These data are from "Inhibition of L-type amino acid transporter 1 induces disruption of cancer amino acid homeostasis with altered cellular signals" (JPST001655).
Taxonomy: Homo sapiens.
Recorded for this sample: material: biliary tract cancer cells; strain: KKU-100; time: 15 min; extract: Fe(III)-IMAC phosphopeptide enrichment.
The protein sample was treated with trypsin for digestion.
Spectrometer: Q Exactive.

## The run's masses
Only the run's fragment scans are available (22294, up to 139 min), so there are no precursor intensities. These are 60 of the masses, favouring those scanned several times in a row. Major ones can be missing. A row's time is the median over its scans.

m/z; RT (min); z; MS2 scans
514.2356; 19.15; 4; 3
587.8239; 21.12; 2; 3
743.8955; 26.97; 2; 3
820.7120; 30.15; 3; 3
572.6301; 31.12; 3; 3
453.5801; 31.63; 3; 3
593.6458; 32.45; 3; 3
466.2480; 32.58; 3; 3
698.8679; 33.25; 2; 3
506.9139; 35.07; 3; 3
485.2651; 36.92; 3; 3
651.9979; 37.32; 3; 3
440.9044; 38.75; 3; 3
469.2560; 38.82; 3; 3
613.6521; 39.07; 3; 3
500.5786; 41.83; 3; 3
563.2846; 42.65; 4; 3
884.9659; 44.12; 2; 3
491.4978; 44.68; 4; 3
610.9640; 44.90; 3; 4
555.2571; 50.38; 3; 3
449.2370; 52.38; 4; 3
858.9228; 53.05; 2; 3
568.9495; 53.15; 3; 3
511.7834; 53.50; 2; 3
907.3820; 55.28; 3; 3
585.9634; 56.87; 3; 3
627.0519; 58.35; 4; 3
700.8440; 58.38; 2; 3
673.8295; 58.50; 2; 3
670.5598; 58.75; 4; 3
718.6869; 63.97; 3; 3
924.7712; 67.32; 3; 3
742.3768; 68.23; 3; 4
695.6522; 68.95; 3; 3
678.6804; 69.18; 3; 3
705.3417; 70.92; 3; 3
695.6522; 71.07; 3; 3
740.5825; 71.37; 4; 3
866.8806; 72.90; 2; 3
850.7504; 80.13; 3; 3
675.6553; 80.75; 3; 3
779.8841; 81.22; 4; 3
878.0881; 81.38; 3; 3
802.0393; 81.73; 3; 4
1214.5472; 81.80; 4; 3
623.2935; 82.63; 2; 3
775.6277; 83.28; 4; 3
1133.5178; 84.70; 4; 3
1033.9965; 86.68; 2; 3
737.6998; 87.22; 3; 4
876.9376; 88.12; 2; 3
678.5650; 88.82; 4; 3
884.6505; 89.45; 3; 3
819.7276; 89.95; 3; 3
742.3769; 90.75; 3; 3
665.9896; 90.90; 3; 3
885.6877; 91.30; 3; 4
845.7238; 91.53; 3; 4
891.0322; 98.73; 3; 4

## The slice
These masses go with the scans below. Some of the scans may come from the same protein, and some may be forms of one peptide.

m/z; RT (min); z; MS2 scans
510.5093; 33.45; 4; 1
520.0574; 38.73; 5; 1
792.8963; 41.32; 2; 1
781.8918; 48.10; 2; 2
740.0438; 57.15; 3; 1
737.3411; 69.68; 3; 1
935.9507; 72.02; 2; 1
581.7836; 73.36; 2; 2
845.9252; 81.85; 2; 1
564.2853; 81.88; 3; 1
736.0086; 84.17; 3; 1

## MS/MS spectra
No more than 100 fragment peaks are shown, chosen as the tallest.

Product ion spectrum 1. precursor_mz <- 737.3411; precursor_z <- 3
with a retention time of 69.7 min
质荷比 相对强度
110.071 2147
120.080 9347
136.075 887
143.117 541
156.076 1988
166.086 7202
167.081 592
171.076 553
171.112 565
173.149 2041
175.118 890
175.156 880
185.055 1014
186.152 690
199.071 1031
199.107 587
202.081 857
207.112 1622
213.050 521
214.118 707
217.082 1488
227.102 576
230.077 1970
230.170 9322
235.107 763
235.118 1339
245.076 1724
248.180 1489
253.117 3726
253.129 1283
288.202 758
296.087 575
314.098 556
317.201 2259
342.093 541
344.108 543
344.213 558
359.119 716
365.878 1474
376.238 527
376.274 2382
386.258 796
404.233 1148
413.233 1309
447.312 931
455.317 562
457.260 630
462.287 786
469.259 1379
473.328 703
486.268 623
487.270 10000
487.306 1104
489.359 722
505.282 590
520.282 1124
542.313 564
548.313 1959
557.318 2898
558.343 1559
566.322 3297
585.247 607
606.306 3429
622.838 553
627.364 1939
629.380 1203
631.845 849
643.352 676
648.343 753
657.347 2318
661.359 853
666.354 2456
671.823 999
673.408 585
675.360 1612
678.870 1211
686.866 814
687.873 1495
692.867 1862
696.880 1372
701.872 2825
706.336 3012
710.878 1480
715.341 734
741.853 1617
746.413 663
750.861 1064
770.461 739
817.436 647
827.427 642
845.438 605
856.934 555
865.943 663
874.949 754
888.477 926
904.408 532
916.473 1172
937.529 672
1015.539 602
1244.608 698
Sequence: (+229.16)-SST(+79.97)PK(+229.16)GDMSAVNDESF, probability 95%
Annotated peaks:
166.09 y1
253.12 y2
317.20 b1
404.23 b2
585.25 b3
520.28 b5^2
606.31 b7^2
671.82 b8^2
715.34 b9^2
750.86 b10^2
235.11 y2-18
487.27 b3-98
557.32 b7-98^2
622.84 b8-98^2
666.35 b9-98^2
706.34 b9-18^2
701.87 b10-98^2
741.85 b10-18^2
865.94 b13-98^2
376.24 a2
359.12 int(NDE)
627.36 int(PK(+229.16)GD)
845.44 int(PK(+229.16)GDMS)
120.08 immonium F
230.17 intact tag

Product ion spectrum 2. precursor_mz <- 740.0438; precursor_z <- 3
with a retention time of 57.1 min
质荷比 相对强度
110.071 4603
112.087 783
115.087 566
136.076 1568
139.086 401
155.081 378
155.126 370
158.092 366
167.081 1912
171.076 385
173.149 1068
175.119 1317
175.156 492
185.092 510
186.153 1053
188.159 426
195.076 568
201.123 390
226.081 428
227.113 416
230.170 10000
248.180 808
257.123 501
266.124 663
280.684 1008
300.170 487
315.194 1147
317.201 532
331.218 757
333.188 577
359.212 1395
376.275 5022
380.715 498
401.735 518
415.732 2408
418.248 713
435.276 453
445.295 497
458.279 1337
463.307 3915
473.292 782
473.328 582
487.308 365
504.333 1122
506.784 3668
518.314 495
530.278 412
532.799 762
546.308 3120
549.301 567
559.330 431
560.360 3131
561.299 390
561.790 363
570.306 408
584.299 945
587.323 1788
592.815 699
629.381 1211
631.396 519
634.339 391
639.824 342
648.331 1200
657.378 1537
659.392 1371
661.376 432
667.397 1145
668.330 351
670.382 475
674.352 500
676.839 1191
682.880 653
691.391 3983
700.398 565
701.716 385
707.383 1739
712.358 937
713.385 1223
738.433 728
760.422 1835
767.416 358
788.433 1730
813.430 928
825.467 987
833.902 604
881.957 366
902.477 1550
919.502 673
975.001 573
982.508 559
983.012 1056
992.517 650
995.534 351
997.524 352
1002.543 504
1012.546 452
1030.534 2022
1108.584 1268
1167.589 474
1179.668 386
Sequence: (+229.16)-EVESRLS(+79.97)PGESAYQK(+229.16), probability 99%
Annotated peaks:
376.28 y1
504.33 y2
667.40 y3
738.43 y4
825.47 y5
1108.58 y8
359.21 b1
458.28 b2
587.32 b3
674.35 b4
415.73 b5^2
487.31 y2-17
767.42 y12-98^2
813.43 b5-17
506.78 b7-98^2
331.22 a1
559.33 a3
707.38 precursor-98^3
112.09 immonium R-17
136.08 immonium Y
230.17 intact tag

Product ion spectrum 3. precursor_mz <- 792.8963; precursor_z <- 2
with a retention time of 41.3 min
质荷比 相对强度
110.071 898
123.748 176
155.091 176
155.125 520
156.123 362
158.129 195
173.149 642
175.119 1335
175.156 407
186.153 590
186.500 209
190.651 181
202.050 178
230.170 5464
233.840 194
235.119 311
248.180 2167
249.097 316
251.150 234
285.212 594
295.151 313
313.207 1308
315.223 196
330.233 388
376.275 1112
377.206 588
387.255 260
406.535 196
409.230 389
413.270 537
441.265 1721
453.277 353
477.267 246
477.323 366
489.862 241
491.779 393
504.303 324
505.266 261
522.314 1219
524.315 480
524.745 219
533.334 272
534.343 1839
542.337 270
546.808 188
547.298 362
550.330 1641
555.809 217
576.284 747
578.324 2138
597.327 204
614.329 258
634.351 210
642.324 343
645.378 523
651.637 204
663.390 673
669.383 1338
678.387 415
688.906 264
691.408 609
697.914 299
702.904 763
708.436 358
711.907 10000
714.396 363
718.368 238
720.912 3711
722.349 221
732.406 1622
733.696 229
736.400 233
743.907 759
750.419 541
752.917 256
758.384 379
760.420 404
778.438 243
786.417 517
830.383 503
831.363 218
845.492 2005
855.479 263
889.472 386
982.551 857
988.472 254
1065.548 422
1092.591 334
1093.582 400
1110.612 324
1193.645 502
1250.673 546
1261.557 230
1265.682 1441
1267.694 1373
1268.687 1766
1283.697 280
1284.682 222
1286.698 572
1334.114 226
Sequence: (+229.16)-M(+15.99)QHLS(+79.97)EGTK(+229.16), probability 99%
Annotated peaks:
376.28 y1
477.32 y2
534.34 y3
663.39 y4
830.38 y5
377.21 b1
505.27 b2
642.32 b3
645.38 y4-18
732.41 y5-98
845.49 y6-98
982.55 y7-98
491.78 y7-98^2
1110.61 y8-98
555.81 y8-98^2
441.27 b2-64
578.32 b3-64
691.41 b4-64
477.27 a2
614.33 a3
743.91 precursor-98^2
110.07 immonium H
230.17 intact tag

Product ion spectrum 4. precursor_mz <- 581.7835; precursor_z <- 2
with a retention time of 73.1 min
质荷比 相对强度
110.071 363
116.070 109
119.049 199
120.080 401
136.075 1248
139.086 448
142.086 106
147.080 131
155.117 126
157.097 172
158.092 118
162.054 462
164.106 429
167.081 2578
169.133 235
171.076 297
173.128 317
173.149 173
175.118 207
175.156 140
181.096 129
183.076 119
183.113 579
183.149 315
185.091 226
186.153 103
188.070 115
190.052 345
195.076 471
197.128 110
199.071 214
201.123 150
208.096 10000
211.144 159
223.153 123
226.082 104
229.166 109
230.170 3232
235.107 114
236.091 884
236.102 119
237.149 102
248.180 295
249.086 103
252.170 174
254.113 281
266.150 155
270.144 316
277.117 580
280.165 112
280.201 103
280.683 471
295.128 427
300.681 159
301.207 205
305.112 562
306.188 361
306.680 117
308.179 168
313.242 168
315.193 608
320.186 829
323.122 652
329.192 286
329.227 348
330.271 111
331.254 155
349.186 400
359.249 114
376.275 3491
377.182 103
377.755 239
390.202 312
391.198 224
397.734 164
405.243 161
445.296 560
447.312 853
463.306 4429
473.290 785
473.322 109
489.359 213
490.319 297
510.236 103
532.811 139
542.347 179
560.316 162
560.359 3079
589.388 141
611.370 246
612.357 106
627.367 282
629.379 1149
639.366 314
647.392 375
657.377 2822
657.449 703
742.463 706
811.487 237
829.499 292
Sequence: no reliable match

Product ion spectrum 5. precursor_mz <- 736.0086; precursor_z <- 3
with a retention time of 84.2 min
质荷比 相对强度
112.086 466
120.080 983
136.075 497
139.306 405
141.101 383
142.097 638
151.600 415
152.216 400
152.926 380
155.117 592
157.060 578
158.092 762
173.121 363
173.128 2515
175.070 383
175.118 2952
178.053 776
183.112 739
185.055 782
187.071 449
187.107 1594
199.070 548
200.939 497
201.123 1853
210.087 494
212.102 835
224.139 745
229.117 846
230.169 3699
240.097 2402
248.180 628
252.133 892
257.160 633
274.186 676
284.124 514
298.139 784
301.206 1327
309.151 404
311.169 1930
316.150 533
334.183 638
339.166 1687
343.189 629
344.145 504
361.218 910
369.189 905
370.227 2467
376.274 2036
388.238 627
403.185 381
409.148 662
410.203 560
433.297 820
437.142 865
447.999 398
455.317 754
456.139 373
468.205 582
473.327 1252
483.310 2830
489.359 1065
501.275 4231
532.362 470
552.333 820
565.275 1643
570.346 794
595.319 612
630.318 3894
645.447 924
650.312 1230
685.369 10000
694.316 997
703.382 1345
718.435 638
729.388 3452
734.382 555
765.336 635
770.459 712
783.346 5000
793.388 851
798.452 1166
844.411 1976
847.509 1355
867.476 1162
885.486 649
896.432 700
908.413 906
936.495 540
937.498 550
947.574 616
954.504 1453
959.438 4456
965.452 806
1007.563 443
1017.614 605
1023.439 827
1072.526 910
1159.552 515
Sequence: (+229.16)-AS(+79.97)LSDLSSLDDVEGM(+15.99)SVR, probability 98%
Annotated peaks:
175.12 y1
274.19 y2
361.22 y3
565.28 y5
694.32 y6
793.39 y7
908.41 y8
1023.44 y9
301.21 b1
468.21 b2
783.35 b5
896.43 b6
158.09 y1-17
257.16 y2-17
501.28 y5-64
630.32 y6-64
729.39 y7-64
844.41 y8-64
959.44 y9-64
1072.53 y10-64
1159.55 y11-64
370.23 b2-98
483.31 b3-98
570.35 b4-98
650.31 b4-18
685.37 b5-98
765.34 b5-18
798.45 b6-98
885.49 b7-98
965.45 b7-18
298.14 int(LSD-18)
316.15 int(LSD)
344.15 int(LDD)
112.09 immonium R-17
230.17 intact tag

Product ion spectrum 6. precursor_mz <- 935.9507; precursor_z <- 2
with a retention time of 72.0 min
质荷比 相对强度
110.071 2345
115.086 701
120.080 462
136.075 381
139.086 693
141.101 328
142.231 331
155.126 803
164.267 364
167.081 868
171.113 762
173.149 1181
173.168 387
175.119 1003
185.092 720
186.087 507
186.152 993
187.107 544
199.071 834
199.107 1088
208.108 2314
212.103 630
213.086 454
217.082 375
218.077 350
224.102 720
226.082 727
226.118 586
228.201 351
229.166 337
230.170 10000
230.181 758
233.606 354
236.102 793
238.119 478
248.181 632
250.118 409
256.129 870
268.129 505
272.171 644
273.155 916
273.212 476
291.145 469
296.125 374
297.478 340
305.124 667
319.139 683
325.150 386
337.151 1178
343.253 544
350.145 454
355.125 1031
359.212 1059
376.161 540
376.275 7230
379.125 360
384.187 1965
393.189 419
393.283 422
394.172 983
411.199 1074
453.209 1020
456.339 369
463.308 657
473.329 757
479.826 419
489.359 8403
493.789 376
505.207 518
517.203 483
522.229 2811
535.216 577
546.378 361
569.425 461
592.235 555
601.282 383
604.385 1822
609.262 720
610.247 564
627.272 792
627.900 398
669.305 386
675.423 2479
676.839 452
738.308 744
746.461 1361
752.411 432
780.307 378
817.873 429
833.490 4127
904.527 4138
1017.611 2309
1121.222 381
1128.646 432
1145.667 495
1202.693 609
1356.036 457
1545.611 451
Sequence: (+42.01)-SSSS(+79.97)PTGQIASAADIK(+229.16), probability 85%; (+42.01)-SSS(+79.97)SPTGQIASAADIK(+229.16), probability 10%
The site of the modification is ambiguous.
Annotated peaks for the leading candidate:
376.28 y1
489.36 y2
604.39 y3
675.42 y4
746.46 y5
833.49 y6
904.53 y7
1017.61 y8
1145.67 y9
1202.69 y10
217.08 b2
1128.65 y9-17
199.07 b2-18
238.12 int(PTG-18)
256.13 int(PTG)
384.19 int(PTGQ)
230.17 intact tag

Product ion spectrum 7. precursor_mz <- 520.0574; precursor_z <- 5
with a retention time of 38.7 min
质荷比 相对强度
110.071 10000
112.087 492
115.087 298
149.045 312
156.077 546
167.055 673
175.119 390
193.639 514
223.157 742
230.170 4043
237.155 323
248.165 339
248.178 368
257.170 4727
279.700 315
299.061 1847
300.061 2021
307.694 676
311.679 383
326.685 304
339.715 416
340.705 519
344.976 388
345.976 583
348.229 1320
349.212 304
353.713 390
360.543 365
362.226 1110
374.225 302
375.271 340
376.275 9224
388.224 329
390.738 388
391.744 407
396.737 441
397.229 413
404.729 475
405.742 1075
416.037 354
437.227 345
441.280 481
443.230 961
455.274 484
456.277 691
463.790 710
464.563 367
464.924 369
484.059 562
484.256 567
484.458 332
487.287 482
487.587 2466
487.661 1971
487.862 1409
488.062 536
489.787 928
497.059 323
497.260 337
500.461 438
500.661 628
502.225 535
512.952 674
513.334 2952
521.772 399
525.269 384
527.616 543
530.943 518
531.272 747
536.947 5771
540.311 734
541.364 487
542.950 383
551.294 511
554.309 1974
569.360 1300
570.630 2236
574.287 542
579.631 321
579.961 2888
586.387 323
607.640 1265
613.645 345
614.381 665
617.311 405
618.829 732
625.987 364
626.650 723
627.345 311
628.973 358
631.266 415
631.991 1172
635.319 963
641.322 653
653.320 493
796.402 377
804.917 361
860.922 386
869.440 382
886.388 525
Sequence: (+229.16)-RSLHSVS(+79.97)EERTDEM(+15.99)THK(+229.16), probability 75%; (+229.16)-RSLHS(+79.97)VSEERTDEM(+15.99)THK(+229.16), probability 20%
The site of the modification is ambiguous.
Annotated peaks for the leading candidate:
376.28 y1
513.33 y2
257.17 y2^2
614.38 y3
307.69 y3^2
464.56 y9^3
193.64 b1^2
237.16 b2^2
586.39 b3
362.23 b4^2
405.74 b5^2
455.27 b6^2
456.28 b2-17
569.36 b3-17
353.71 b4-17^2
396.74 b5-18^2
397.23 b5-17^2
489.79 b7-98^2
554.31 b8-98^2
618.83 b9-98^2
804.92 b12-98^2
869.44 b13-98^2
500.46 precursor-98^5
502.23 int(ERTD)
110.07 immonium H
112.09 immonium R-17
230.17 intact tag
500.66 precursor-98^5 isotope

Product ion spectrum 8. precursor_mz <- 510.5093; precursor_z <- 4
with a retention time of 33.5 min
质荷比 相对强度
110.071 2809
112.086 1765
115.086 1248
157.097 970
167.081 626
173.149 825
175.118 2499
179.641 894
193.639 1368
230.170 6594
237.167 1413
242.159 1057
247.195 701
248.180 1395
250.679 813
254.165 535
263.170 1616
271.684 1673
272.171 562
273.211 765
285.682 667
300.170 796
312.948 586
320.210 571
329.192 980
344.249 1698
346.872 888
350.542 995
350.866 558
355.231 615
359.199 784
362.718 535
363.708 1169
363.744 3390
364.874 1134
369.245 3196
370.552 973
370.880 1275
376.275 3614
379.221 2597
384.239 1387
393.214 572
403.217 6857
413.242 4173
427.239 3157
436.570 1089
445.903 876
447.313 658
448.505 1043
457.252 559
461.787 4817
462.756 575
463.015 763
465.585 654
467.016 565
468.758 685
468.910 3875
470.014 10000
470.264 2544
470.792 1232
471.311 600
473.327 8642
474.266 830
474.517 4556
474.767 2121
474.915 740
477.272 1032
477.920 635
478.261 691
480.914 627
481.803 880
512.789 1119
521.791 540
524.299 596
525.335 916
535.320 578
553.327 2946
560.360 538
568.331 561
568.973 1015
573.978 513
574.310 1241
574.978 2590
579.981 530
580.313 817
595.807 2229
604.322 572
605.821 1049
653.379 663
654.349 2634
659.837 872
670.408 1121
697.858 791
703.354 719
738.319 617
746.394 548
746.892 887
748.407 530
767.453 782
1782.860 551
Sequence: (+229.16)-RPSPGEM(+15.99)RDQS(+79.97)PK(+229.16), probability 99%
Annotated peaks:
376.28 y1
473.33 y2
237.17 y2^2
193.64 b1^2
285.68 b3^2
362.72 b5^2
427.24 b6^2
670.41 y4-98
553.33 b3-17
112.09 immonium R-17
230.17 intact tag

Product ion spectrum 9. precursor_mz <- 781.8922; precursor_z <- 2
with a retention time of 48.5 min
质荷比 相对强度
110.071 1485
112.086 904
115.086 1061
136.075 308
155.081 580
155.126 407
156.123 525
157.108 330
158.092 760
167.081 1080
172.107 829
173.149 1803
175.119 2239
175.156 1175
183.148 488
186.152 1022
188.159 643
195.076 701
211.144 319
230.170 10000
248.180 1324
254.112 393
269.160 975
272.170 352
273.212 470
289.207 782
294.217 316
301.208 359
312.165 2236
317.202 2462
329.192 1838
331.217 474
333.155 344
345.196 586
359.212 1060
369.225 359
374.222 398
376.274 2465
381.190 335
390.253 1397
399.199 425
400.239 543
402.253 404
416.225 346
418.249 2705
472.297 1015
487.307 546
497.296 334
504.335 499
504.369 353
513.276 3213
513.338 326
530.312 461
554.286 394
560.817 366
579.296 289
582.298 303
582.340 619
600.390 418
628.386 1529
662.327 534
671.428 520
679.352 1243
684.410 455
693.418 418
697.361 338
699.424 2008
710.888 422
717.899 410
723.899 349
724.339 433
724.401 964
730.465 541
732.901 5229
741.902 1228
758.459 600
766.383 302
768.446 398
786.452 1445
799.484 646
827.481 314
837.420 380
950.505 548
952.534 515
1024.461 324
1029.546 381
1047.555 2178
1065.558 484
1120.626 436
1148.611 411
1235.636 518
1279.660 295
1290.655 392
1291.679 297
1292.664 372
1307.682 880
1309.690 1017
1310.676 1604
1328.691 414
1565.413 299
Sequence: (+229.16)-STPLASPS(+79.97)PSPGR, probability 98%
Annotated peaks:
175.12 y1
329.19 y3
416.23 y4
513.28 y5
317.20 b1
418.25 b2
628.39 b4
699.42 b5
786.45 b6
157.11 y1-18
158.09 y1-17
312.17 y3-17
399.20 y4-17
582.30 y6-98
679.35 y7-98
766.38 y8-98
837.42 y9-98
950.51 y10-98
1047.56 y11-98
1148.61 y12-98
400.24 b2-18
497.30 b3-18
768.45 b6-18
952.53 b8-98
289.21 a1
390.25 a2
487.31 a3
600.39 a4
671.43 a5
758.46 a6
732.90 precursor-98^2
112.09 immonium R-17
230.17 intact tag

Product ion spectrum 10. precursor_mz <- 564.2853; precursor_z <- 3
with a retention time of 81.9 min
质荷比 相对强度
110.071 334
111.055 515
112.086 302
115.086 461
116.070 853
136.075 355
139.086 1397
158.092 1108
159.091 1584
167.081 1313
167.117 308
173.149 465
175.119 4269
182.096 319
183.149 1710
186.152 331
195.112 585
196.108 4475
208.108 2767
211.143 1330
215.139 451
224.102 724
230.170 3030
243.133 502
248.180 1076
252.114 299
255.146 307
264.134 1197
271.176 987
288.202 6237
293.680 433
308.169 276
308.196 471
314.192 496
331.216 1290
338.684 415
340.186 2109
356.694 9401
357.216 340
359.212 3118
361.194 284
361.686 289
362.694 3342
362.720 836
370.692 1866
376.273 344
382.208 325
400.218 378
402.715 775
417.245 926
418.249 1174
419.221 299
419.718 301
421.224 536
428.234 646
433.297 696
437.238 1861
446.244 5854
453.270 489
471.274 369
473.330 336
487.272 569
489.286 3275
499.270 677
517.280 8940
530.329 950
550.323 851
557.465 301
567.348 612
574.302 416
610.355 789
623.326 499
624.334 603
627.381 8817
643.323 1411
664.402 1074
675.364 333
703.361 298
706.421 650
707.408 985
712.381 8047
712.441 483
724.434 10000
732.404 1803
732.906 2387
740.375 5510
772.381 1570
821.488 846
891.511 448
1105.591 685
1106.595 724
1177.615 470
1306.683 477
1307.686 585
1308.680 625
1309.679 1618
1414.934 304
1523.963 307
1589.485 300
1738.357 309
Sequence: (+229.16)-ESAWS(+79.97)PPPIEIR, probability 99%
Annotated peaks:
175.12 y1
288.20 y2
417.25 y3
530.33 y4
627.38 y5
314.19 y5^2
724.43 y6
362.72 y6^2
821.49 y7
359.21 b1
446.24 b2
517.28 b3
703.36 b4
158.09 y1-17
271.18 y2-17
400.22 y3-17
610.36 y5-17
706.42 y6-18
707.41 y6-17
428.23 b2-18
499.27 b3-18
772.38 b5-98
331.22 a1
418.25 a2
489.29 a3
675.36 a4
167.12 int(PP-28)
183.15 int(PI-28)
195.11 int(PP)
211.14 int(PI)
215.14 int(IE-28)
243.13 int(IE)
308.20 int(PPI)
340.19 int(PIE)
437.24 int(PPIE)
453.27 int(PIEI)
550.32 int(PPIEI)
112.09 immonium R-17
159.09 immonium W
230.17 intact tag

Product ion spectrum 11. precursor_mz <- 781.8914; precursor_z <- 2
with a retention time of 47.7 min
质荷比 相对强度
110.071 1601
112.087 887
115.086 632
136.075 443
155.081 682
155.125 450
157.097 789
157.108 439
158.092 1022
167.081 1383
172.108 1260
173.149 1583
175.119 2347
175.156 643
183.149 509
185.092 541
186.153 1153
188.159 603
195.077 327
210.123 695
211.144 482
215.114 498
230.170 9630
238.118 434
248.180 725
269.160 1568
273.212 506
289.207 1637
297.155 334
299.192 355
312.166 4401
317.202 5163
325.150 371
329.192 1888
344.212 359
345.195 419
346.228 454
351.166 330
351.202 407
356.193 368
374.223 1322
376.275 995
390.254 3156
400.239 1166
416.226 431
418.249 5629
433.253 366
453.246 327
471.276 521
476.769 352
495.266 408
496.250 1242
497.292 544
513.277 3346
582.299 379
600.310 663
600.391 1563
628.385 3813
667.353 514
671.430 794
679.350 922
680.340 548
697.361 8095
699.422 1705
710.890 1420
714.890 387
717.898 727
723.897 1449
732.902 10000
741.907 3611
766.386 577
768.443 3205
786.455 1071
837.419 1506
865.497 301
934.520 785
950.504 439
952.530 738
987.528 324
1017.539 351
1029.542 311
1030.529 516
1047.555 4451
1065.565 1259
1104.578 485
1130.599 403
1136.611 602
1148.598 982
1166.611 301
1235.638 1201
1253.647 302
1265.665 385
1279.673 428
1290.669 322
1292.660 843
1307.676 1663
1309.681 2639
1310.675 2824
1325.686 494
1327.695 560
Same precursor as scan 9. A modification may sit on another residue here, which would move the fragments between the two sites. The peaks in common include that scan's b1, b2, b4, b5, y1, y3, y4 and y5.
Sequence: (+229.16)-STPLAS(+79.97)PSPSPGR, probability 99%
Annotated peaks:
175.12 y1
329.19 y3
416.23 y4
513.28 y5
600.31 y6
697.36 y7
317.20 b1
418.25 b2
628.39 b4
699.42 b5
157.11 y1-18
158.09 y1-17
215.11 y2-17
312.17 y3-17
495.27 y5-18
496.25 y5-17
582.30 y6-18
679.35 y7-18
680.34 y7-17
766.39 y8-98
837.42 y9-98
950.50 y10-98
1047.56 y11-98
1148.60 y12-98
400.24 b2-18
497.29 b3-18
768.44 b6-98
865.50 b7-98
952.53 b8-98
1136.61 b10-98
289.21 a1
390.25 a2
600.39 a4
671.43 a5
732.90 precursor-98^2
155.08 int(PG)
157.10 int(PS-28)
167.08 int(PS-18)
183.15 int(PL-28)
185.09 int(PS)
211.14 int(PL)
112.09 immonium R-17
230.17 intact tag

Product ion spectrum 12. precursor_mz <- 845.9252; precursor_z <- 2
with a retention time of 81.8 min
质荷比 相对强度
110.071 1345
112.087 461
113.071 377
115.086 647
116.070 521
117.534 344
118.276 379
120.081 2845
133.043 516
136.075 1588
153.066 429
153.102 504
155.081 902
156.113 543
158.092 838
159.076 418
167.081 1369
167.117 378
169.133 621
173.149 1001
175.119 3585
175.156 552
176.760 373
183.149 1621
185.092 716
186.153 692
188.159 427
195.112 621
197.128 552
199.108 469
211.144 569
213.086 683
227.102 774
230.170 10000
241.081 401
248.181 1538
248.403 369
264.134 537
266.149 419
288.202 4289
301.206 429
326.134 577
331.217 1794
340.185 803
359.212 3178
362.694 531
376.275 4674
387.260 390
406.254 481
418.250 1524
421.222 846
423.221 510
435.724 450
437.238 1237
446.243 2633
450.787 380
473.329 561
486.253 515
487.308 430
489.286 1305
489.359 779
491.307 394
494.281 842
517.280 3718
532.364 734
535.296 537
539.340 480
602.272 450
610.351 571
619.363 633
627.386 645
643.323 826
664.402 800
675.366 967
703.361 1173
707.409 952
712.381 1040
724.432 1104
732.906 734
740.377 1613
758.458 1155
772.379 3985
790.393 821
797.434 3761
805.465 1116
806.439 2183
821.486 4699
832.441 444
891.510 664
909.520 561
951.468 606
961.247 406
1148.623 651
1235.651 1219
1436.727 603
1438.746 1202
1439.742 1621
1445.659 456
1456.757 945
The same neutral mass as scan 10, in a different charge state and at about the same time. Shared peaks include scan 10's b2, b3, b4, y1, y2, y5, y6 and y7.
Sequence: (+229.16)-ESAWS(+79.97)PPPIEIR, probability 99%
Annotated peaks:
175.12 y1
288.20 y2
627.39 y5
724.43 y6
821.49 y7
359.21 b1
446.24 b2
517.28 b3
703.36 b4
158.09 y1-17
610.35 y5-17
707.41 y6-17
772.38 b5-98
331.22 a1
418.25 a2
489.29 a3
675.37 a4
340.19 int(PIE)
437.24 int(PPIE)
112.09 immonium R-17
230.17 intact tag

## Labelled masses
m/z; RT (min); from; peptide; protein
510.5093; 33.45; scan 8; (+229.16)-RPSPGEM(+15.99)RDQS(+79.97)PK(+229.16); PPP1R18
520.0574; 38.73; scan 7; (+229.16)-RSLHSVS(+79.97)EERTDEM(+15.99)THK(+229.16) (site uncertain); AHCTF1
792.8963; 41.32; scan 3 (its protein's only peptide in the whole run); (+229.16)-M(+15.99)QHLS(+79.97)EGTK(+229.16); ACBD5 (rests on one peptide)
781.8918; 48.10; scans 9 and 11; (+229.16)-STPLAS(+79.97)PSPSPGR; AHCTF1
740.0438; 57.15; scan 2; (+229.16)-EVESRLS(+79.97)PGESAYQK(+229.16); PPP1R18
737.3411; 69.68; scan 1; (+229.16)-SST(+79.97)PK(+229.16)GDMSAVNDESF; RYBP
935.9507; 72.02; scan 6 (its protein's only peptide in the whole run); (+42.01)-SSSS(+79.97)PTGQIASAADIK(+229.16) (site uncertain); SIX4 (rests on one peptide)
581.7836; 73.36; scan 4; not assigned; -
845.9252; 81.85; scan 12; (+229.16)-ESAWS(+79.97)PPPIEIR; AHCTF1
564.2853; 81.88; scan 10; (+229.16)-ESAWS(+79.97)PPPIEIR; AHCTF1
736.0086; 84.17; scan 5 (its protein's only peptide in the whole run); (+229.16)-AS(+79.97)LSDLSSLDDVEGM(+15.99)SVR; RNF34 (rests on one peptide)

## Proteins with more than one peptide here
- Scans 2 and 8: 2 peptides of Phostensin (PPP1R18, Q6NYC8). These scans cover residues 123-135 and 218-232 of its 613 residues.
- Scans 7, 9, 10, 11 and 12: 3 peptides of Protein ELYS (AHCTF1, Q8WYP5). These scans cover residues 1209-1221, 2059-2075 and 2208-2219 of its 2266 residues.